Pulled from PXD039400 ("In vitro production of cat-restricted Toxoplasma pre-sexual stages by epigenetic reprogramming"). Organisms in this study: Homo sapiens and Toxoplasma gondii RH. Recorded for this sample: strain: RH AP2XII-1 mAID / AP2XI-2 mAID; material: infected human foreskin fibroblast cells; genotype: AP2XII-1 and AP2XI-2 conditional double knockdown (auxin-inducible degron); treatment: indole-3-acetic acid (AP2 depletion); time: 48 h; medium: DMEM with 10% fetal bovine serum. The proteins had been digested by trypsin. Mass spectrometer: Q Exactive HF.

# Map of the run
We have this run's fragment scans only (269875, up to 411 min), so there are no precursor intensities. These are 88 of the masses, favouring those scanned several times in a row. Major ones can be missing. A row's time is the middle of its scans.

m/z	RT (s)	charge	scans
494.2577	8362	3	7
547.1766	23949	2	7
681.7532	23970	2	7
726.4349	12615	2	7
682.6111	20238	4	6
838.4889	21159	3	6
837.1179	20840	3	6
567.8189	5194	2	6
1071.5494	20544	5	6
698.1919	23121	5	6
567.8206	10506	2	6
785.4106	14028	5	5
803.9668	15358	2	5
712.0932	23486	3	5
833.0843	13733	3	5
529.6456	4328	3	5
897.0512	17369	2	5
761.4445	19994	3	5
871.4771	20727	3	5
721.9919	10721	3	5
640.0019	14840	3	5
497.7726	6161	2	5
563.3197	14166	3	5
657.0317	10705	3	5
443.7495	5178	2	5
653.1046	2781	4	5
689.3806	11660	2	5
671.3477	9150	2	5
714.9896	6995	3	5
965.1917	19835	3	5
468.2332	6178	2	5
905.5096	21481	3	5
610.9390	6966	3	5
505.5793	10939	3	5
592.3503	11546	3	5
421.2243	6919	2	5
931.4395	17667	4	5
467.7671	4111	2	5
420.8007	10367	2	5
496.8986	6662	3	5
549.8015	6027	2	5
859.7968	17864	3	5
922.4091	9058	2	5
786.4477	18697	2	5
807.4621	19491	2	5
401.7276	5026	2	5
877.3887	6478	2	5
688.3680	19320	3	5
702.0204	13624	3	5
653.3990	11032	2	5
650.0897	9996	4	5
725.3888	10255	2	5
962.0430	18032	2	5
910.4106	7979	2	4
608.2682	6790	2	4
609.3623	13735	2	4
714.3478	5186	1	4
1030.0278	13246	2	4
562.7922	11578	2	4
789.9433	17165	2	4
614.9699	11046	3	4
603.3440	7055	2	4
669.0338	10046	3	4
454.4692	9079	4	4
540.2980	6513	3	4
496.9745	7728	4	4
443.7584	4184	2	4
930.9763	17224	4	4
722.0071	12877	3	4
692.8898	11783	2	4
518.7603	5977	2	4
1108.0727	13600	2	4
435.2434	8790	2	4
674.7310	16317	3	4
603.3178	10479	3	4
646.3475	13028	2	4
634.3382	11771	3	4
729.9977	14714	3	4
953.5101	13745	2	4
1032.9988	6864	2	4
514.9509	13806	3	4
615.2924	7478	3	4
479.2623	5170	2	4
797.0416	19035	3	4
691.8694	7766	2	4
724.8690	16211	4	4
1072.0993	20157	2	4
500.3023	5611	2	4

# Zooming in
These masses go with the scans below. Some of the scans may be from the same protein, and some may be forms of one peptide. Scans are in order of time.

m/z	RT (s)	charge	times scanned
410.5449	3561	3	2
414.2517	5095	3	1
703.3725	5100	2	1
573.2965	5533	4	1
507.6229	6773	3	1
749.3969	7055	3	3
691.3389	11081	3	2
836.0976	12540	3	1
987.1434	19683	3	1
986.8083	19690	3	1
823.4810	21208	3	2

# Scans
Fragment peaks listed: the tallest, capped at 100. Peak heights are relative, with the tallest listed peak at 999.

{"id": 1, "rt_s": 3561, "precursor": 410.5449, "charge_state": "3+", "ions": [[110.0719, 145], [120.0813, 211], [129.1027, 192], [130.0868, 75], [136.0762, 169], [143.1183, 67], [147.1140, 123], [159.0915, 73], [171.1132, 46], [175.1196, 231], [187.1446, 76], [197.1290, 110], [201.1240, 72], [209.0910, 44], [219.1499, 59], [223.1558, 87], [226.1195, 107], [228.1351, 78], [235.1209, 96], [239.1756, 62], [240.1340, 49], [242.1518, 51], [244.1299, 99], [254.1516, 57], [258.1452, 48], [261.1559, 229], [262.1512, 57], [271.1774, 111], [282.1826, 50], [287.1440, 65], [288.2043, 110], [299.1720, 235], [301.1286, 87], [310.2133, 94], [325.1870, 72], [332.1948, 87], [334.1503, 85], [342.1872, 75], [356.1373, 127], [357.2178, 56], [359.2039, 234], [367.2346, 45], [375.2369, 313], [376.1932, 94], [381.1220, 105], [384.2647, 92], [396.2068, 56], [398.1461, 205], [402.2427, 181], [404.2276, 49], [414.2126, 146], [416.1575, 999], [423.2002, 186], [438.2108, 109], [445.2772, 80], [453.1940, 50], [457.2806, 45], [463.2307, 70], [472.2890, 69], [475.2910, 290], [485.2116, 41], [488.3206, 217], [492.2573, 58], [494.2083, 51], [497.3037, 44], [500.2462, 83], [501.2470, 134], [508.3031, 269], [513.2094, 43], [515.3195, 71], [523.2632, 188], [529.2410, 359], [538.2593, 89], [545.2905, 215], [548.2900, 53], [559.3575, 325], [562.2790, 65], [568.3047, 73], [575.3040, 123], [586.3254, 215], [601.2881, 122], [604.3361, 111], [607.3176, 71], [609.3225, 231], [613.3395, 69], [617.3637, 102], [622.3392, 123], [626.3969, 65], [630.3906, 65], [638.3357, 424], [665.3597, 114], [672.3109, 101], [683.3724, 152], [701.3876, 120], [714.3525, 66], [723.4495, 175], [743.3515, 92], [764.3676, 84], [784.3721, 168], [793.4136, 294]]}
Putative peptide: DYHIPETLNK (0.99)
Ions assigned: 110.0719 -> Imm-H, 129.1027 -> y1-H2O+, 130.0868 -> y1-NH3+, 136.0762 -> Imm-Y, 147.1140 -> y1+, 244.1299 -> y2-NH3+, 261.1559 -> y2+, 342.1872 -> y6-H2O++, 357.2178 -> y3-NH3+, 398.1461 -> b3-H2O+, 416.1575 -> b3+, 457.2806 -> y4-H2O+, 475.2910 -> y4+, 501.2470 -> a4+, 529.2410 -> b4+, 586.3254 -> y5-H2O+, 604.3361 -> y5+, 683.3724 -> y6-H2O+, 701.3876 -> y6+
Further peaks fit a co-eluting peptide: TAHQYAALLSR, charge 3, m/z 410.89; its peaks: 175.1196 -> y1+, 262.1512 -> y2+, 375.2369 -> y3+, 438.2108 -> b4+, 488.3206 -> y4+, 559.3575 -> y5+, 672.3109 -> b6+, 743.3515 -> b7+

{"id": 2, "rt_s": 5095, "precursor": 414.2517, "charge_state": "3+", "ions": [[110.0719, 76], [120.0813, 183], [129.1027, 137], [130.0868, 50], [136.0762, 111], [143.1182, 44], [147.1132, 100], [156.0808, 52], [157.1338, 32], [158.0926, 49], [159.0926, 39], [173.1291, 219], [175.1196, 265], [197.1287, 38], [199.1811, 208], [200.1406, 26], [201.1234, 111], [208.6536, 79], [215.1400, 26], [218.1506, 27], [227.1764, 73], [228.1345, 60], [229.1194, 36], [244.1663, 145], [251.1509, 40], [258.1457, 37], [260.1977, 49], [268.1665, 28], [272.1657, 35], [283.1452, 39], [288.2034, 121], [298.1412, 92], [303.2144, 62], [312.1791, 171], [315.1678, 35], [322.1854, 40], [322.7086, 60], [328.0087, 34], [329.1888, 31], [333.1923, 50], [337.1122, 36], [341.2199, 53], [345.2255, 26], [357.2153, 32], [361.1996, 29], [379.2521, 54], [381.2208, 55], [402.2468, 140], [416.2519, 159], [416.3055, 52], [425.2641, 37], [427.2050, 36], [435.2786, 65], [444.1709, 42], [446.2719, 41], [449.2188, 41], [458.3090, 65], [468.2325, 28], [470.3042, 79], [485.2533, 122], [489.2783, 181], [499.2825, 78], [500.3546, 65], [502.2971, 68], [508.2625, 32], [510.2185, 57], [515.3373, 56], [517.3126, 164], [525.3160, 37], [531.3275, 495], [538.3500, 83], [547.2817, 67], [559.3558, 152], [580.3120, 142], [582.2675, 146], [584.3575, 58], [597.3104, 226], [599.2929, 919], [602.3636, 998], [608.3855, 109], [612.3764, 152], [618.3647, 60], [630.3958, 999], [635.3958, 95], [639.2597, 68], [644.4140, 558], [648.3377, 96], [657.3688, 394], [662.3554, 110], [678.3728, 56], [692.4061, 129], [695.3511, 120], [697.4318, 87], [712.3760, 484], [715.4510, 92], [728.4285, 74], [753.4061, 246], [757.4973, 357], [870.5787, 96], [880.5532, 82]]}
Putative peptide: NQQLLLDLKR (0.99)
Ions assigned: 158.0926 -> y1-NH3+, 175.1196 -> y1+, 200.1406 -> y3-NH3++, 208.6536 -> y3++, 303.2144 -> y2+, 322.7086 -> y5++, 379.2521 -> y6++, 416.3055 -> y3+, 531.3275 -> y4+, 580.3120 -> b5-NH3+, 644.4140 -> y5+, 692.4061 -> b6-H2O+, 757.4973 -> y6+, 870.5787 -> y7+

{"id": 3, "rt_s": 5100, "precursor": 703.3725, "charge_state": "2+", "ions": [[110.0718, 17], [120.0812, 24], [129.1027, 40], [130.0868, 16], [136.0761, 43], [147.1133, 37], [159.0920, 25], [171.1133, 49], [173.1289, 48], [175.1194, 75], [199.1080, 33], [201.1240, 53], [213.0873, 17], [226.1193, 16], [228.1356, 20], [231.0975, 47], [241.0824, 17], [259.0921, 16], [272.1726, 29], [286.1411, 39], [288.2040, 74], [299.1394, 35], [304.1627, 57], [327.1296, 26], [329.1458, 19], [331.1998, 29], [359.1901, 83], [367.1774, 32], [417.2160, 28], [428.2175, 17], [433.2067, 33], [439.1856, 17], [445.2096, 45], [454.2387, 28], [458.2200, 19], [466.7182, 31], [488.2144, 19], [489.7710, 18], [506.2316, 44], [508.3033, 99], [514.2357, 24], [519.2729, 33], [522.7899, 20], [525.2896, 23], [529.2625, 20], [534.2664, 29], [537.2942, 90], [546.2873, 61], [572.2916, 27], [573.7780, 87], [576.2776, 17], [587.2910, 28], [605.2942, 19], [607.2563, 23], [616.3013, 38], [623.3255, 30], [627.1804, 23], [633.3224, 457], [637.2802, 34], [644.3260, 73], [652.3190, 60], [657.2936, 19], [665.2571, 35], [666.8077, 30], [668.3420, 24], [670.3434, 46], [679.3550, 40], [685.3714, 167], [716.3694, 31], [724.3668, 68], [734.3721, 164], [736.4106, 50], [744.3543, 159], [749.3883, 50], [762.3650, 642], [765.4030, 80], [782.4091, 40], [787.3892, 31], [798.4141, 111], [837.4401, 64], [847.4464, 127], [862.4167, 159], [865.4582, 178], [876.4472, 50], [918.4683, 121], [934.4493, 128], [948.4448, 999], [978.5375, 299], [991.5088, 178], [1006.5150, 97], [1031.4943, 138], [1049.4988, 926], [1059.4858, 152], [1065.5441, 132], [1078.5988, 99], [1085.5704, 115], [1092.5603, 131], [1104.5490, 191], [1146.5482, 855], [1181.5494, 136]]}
Putative peptide: VDAAALELDHVPR (0.90)
Ions assigned: 110.0718 -> Imm-H, 175.1194 -> y1+, 272.1726 -> y2+, 286.1411 -> b3+, 428.2175 -> b5+, 489.7710 -> y8++, 508.3033 -> y4+, 525.2896 -> y9++, 623.3255 -> y5+, 670.3434 -> b7+, 736.4106 -> y6+, 765.4030 -> b8-H2O+, 847.4464 -> y7-H2O+, 865.4582 -> y7+, 978.5375 -> y8+

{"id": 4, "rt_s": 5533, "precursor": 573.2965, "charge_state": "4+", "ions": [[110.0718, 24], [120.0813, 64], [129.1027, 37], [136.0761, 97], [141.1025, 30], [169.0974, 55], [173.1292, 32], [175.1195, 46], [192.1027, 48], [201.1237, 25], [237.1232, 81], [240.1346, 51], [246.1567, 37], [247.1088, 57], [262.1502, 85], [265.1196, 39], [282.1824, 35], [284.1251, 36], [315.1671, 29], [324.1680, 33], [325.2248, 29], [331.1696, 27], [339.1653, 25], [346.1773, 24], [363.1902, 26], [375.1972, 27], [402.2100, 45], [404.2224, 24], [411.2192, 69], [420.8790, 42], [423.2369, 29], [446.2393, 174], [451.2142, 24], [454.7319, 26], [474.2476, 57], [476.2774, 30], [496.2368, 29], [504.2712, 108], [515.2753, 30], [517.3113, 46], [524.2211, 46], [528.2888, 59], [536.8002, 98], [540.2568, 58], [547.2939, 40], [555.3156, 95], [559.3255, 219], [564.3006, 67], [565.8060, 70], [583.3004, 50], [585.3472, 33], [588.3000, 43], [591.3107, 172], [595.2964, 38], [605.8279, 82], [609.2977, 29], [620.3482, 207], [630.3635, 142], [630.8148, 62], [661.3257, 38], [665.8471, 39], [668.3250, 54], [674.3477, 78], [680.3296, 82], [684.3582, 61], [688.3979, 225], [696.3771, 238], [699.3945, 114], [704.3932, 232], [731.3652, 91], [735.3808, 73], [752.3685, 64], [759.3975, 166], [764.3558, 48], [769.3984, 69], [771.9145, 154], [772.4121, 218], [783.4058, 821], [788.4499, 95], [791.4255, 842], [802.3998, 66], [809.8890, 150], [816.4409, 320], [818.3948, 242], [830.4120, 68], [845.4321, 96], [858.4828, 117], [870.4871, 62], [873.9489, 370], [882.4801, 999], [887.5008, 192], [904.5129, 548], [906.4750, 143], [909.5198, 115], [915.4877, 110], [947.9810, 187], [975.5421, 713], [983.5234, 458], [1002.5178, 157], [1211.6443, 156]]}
Putative peptide: LPADFGPEVRPHGVSGDLAEAR (0.90)
Ions assigned: 110.0718 -> Imm-H, 120.0813 -> Imm-F, 175.1195 -> y1+, 246.1567 -> y2+, 282.1824 -> b3+, 375.1972 -> y3+, 446.2393 -> y4+, 559.3255 -> y5+, 674.3477 -> y6+, 680.3296 -> b7-H2O+, 731.3652 -> y7+, 818.3948 -> y8+, 845.4321 -> y16++, 873.9489 -> y17++
Further peaks fit a co-eluting peptide: YTVYC[Carbamidomethyl]SLIK, charge 2, m/z 573.80; its peaks: 265.1196 -> b2+, 620.3482 -> y5+, 783.4058 -> y6+, 882.4801 -> y7+, 983.5234 -> y8+

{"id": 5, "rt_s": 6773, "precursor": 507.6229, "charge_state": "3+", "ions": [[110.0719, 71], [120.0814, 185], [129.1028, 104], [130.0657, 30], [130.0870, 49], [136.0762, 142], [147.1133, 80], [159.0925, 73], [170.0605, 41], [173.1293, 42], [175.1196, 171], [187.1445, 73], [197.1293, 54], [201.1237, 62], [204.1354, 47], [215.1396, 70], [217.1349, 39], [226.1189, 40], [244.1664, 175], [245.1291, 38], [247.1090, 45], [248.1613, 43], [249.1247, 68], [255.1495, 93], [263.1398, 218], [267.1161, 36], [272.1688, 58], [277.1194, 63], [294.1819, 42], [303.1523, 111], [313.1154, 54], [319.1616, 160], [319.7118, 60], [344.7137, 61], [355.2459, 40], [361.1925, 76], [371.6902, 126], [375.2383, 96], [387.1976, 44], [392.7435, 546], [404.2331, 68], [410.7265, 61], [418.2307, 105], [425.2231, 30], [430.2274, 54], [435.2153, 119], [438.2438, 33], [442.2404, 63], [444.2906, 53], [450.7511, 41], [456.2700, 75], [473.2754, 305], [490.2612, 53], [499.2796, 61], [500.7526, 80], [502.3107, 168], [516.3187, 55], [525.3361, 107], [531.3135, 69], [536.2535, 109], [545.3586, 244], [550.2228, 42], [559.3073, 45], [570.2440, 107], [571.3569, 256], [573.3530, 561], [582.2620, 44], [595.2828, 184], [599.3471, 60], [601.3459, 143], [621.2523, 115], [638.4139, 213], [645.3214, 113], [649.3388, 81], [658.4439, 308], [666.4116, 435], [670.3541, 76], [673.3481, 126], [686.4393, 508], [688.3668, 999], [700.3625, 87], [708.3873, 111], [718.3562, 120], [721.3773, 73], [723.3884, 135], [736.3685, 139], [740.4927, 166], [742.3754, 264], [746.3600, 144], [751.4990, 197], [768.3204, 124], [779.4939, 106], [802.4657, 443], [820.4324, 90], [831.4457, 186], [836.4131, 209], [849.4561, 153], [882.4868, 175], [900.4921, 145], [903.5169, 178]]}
Putative peptide: LWRPILPGDPQTK (0.90)
Ions assigned: 129.1028 -> y1-H2O+, 130.0870 -> y1-NH3+, 147.1133 -> y1+, 159.0925 -> Imm-W, 248.1613 -> y2+, 371.6902 -> y7++, 456.2700 -> b3+, 473.2754 -> y4+, 638.4139 -> a5+, 645.3214 -> y6+, 666.4116 -> b5+, 742.3754 -> y7+, 751.4990 -> a6+, 779.4939 -> b6+
Further peaks fit a co-eluting peptide: RVVFALYNDTVPK, charge 3, m/z 507.95; its peaks: 244.1664 -> y2+, 355.2459 -> b3+, 559.3073 -> y5+, 573.3530 -> b5+, 686.4393 -> b6+, 836.4131 -> y7+

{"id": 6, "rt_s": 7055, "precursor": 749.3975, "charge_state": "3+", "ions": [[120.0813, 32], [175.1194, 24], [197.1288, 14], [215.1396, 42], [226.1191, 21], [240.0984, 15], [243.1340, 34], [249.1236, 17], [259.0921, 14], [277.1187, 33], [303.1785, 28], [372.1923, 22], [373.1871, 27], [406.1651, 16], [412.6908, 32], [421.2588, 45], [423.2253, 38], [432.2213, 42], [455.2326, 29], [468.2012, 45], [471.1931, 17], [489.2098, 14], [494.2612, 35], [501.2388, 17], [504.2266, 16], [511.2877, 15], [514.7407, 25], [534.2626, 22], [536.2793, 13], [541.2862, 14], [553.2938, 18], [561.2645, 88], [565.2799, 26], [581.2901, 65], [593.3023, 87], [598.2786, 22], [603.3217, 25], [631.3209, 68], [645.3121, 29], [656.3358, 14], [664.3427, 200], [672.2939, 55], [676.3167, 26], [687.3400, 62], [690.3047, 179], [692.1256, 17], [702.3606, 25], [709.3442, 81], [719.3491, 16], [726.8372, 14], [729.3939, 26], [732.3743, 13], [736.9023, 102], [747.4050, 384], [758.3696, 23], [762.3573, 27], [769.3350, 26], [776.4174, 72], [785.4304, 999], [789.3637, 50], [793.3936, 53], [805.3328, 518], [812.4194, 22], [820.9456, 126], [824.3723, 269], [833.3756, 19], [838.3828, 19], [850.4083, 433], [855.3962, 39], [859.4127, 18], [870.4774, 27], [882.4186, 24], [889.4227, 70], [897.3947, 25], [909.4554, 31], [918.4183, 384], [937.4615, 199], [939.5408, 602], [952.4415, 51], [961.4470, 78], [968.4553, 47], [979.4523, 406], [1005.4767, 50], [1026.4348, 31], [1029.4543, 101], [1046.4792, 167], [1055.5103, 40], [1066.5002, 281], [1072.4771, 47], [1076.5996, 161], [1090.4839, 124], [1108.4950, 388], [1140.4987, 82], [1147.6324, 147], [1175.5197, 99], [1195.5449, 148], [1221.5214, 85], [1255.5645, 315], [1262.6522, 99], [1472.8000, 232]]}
Putative peptide: GGASSFVAPPLDAHPVLQQQAR (0.90)
Ions assigned: 120.0813 -> Imm-F, 175.1194 -> y1+, 423.2253 -> int. PPLD, 489.2098 -> b6-H2O+, 494.2612 -> int. PPLDA, 631.3209 -> int. PPLDAH, 645.3121 -> b14-H2O++, 736.9023 -> y13++, 776.4174 -> y14-H2O++, 785.4304 -> y14++, 820.9456 -> y15++, 870.4774 -> y16++, 939.5408 -> y8+, 1076.5996 -> y9+, 1147.6324 -> y10+, 1262.6522 -> y11+, 1472.8000 -> y13+

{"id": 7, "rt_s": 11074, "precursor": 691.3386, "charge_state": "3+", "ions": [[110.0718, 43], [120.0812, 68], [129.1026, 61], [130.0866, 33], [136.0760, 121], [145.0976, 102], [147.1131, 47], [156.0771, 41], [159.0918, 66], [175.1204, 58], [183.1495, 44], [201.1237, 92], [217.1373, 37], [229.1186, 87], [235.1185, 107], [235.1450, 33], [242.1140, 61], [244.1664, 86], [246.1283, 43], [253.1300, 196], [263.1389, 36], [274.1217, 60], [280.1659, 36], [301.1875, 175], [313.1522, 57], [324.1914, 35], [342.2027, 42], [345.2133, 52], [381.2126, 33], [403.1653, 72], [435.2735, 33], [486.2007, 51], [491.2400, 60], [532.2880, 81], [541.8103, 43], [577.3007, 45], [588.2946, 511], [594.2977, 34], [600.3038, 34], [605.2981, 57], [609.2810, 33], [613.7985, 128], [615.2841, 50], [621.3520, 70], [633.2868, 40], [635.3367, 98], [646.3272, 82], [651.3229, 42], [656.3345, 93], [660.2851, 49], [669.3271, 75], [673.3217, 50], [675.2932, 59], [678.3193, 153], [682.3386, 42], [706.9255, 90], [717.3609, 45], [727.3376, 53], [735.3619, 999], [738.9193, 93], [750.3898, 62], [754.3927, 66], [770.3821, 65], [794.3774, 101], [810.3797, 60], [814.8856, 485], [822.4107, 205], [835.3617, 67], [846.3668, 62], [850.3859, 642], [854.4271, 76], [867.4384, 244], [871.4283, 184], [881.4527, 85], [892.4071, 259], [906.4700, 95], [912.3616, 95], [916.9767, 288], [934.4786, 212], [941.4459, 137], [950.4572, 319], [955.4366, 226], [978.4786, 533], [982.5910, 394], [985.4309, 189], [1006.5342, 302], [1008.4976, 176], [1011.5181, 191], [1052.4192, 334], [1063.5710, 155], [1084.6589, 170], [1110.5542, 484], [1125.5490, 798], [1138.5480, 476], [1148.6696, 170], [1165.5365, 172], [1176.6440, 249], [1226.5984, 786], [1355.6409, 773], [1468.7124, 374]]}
Putative peptide: TAGTIC[Carbamidomethyl]LETFKDFPQMGR (0.99)
Ions assigned: 120.0812 -> Imm-F, 145.0976 -> a2+, 175.1204 -> y1+, 246.1283 -> y4++, 274.1217 -> int. IC[Carbamidomethyl], 313.1522 -> b4-H2O+, 403.1653 -> int. C[Carbamidomethyl]LE, 491.2400 -> y4+, 588.2946 -> y5+, 605.2981 -> y10-NH3++, 613.7985 -> y10++, 669.3271 -> b12++, 678.3193 -> y11++, 717.3609 -> b7+, 735.3619 -> y6+, 814.8856 -> y13++, 850.3859 -> y7+, 871.4283 -> y14++, 941.4459 -> y16-H2O++, 950.4572 -> y16++, 978.4786 -> y8+, 1125.5490 -> y9+, 1226.5984 -> y10+, 1355.6409 -> y11+, 1468.7124 -> y12+

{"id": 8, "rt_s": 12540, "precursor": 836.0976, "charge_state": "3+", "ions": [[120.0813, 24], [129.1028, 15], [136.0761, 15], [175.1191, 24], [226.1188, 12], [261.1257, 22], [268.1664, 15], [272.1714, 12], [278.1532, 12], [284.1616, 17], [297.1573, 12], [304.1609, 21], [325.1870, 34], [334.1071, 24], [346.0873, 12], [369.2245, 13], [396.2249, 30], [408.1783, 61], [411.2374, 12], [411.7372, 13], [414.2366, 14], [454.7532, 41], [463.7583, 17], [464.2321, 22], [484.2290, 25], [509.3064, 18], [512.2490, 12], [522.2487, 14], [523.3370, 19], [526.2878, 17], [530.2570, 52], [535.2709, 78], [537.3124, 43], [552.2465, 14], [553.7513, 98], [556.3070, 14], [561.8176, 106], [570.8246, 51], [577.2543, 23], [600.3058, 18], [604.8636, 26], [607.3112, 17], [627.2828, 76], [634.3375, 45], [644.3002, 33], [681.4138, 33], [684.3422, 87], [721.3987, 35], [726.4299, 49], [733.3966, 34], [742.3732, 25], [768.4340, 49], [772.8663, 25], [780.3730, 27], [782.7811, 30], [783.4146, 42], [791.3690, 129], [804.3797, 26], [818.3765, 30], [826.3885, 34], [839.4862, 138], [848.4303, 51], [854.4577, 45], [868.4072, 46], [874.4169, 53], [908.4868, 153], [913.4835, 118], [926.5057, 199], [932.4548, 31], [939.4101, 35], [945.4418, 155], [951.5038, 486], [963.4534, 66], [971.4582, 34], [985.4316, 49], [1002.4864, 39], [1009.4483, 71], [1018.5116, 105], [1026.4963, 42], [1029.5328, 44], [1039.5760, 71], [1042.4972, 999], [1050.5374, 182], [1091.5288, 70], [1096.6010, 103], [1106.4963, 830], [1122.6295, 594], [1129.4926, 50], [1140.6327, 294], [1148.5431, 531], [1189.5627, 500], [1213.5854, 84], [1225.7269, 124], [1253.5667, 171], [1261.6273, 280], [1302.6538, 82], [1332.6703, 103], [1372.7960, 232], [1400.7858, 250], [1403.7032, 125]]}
Putative peptide: GRPIVSASASLTIFPAM[Oxidation]FNPEER (0.99)
Ions assigned: 120.0813 -> Imm-F, 175.1191 -> y1+, 304.1609 -> y2+, 411.2374 -> b9-H2O++, 454.7532 -> b10-H2O++, 463.7583 -> b10++, 512.2490 -> y4-H2O+, 523.3370 -> b5+, 530.2570 -> y4+, 553.7513 -> y9++, 561.8176 -> b12-H2O++, 570.8246 -> b12++, 627.2828 -> y10++, 644.3002 -> y5+, 681.4138 -> b7+, 768.4340 -> b8+, 791.3690 -> y6+, 839.4862 -> b9+, 908.4868 -> b10-H2O+, 926.5057 -> b10+, 945.4418 -> y8-CH4SO+, 1009.4483 -> y8+, 1039.5760 -> b11+, 1042.4972 -> y9-CH4SO+, 1106.4963 -> y9+, 1122.6295 -> b12-H2O+, 1140.6327 -> b12+, 1189.5627 -> y10-CH4SO+, 1253.5667 -> y10+, 1302.6538 -> y11-CH4SO+, 1372.7960 -> a14+, 1400.7858 -> b14+, 1403.7032 -> y12-CH4SO+
Further peaks fit a co-eluting peptide: ADM[Oxidation]IEDYLVDDDFPAVSIHGDR, charge 3, m/z 837.05; its peaks: 334.1071 -> b3+, 484.2290 -> y4+, 684.3422 -> y6+, 783.4146 -> y7+, 951.5038 -> y9+

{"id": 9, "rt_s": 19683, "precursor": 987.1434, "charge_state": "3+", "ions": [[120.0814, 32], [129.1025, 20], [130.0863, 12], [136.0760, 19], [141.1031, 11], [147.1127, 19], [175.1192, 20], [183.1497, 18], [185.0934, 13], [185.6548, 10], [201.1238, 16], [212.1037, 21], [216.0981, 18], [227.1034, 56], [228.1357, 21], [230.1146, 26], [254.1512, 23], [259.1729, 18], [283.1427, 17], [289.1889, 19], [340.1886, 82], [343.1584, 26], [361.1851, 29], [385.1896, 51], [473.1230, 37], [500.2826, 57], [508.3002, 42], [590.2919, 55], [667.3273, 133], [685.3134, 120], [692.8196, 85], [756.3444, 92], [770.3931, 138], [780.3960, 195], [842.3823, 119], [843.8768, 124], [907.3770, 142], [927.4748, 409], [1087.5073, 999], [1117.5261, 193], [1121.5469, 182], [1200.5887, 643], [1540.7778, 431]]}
Putative peptide: ASTTQEGEKGETQAPELLC[Carbamidomethyl]FLC[Carbamidomethyl]AFAAK picked at isotope +2 (0.85)
Ions assigned: 120.0814 -> Imm-F, 129.1025 -> y1-H2O+, 130.0863 -> y1-NH3+, 147.1127 -> y1+, 201.1238 -> y2-NH3+, 212.1037 -> int. TQ-H2O, 227.1034 -> int. PE, 230.1146 -> int. TQ, 254.1512 -> y5++, 289.1889 -> y3+, 340.1886 -> int. PEL, 343.1584 -> b4-H2O+, 361.1851 -> int. AFAA, 667.3273 -> y6+, 770.3931 -> y13++, 780.3960 -> y7+, 927.4748 -> y8+, 1087.5073 -> y9+, 1200.5887 -> y10+

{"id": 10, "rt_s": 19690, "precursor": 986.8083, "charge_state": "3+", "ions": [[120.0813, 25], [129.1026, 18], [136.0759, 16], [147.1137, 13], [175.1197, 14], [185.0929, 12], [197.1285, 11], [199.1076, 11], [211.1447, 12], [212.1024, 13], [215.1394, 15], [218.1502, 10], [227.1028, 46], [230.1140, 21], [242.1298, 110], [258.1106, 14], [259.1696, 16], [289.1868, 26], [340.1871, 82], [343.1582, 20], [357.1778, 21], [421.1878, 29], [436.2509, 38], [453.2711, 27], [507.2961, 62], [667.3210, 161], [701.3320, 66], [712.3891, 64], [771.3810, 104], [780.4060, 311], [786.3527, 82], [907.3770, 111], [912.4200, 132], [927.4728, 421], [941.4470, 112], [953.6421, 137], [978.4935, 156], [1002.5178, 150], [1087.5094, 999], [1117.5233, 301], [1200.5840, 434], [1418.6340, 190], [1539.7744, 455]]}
Putative peptide: ASTTQEGEKGETQAPELLC[Carbamidomethyl]FLC[Carbamidomethyl]AFAAK picked at isotope +1 (0.90)
Ions assigned: 120.0813 -> Imm-F, 129.1026 -> y1-H2O+, 147.1137 -> y1+, 199.1076 -> int. PE-CO, 212.1024 -> int. TQ-H2O, 218.1502 -> y2+, 227.1028 -> int. PE, 230.1140 -> int. TQ, 258.1106 -> int. QE, 289.1868 -> y3+, 340.1871 -> int. PEL, 343.1582 -> b4-H2O+, 421.1878 -> int. LC[Carbamidomethyl]F, 436.2509 -> y4+, 453.2711 -> int. PELL, 507.2961 -> y5+, 667.3210 -> y6+, 780.4060 -> y7+, 927.4728 -> y8+, 1087.5094 -> y9+, 1200.5840 -> y10+, 1418.6340 -> b14+, 1539.7744 -> y13+

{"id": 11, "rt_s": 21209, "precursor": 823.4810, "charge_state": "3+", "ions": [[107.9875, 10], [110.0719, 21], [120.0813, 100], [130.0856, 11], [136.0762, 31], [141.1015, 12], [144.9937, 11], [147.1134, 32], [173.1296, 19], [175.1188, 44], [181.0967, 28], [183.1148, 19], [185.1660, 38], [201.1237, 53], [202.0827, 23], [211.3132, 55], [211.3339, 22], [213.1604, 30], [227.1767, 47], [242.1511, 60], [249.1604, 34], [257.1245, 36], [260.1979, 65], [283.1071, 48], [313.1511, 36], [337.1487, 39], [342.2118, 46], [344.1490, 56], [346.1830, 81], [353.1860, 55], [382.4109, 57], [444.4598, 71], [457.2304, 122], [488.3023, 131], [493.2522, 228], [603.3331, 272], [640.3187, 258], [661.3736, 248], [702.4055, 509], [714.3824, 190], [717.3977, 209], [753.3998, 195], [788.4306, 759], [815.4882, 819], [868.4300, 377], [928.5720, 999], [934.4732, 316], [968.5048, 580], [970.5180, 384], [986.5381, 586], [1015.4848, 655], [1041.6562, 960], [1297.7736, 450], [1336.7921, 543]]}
Putative peptide: not identified
A peptide near this m/z would explain some peaks: KQM[Oxidation]LSIAPTLAQQLLLVDEVLK, charge 3, m/z 823.15; its peaks: 147.1134 -> y1+, 260.1979 -> y2+, 603.3331 -> y5+, 702.4055 -> y6+, 717.3977 -> b6+, 788.4306 -> b7+, 815.4882 -> y7+, 928.5720 -> y8+, 986.5381 -> b9+, 1041.6562 -> y9+, 1297.7736 -> y11+

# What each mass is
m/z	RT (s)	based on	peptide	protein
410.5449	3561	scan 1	DYHIPETLNK	Ser/Thr phosphatase family protein (V4ZJK8)
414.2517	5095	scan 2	NQQLLLDLKR	Uncharacterized protein (V4YMM4)
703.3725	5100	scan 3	VDAAALELDHVPR	Uncharacterized protein (V4YMM4)
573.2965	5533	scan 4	LPADFGPEVRPHGVSGDLAEAR	Uncharacterized protein (V4YMM4)
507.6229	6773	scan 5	LWRPILPGDPQTK	Ser/Thr phosphatase family protein (V4ZJK8)
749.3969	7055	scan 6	GGASSFVAPPLDAHPVLQQQAR	Uncharacterized protein (V4YMM4)
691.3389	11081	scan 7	TAGTIC[Carbamidomethyl]LETFKDFPQMGR	GSPT1 (or a close relative)
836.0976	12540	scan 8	GRPIVSASASLTIFPAM[Oxidation]FNPEER	ITGA5
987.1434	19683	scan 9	ASTTQEGEKGETQAPELLC[Carbamidomethyl]FLC[Carbamidomethyl]AFAAK picked at isotope +2	Uncharacterized protein (V4YMM4)
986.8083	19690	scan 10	ASTTQEGEKGETQAPELLC[Carbamidomethyl]FLC[Carbamidomethyl]AFAAK picked at isotope +1	Uncharacterized protein (V4YMM4)
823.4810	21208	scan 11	unlabelled	-

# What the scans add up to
- Scans 1 and 5: 2 peptides of Ser/Thr phosphatase family protein (TGVEG_226072, V4ZJK8, Toxoplasma gondii). These scans cover residues 424-433 and 441-453 of its 804 residues.
- Scans 2, 3, 4, 6, 9 and 10: 5 peptides of Uncharacterized protein (BN1205_039180, V4YMM4, Toxoplasma gondii). These scans cover residues 761-782, 786-807, 956-982, 1007-1019 and 1107-1116 of its 1602 residues.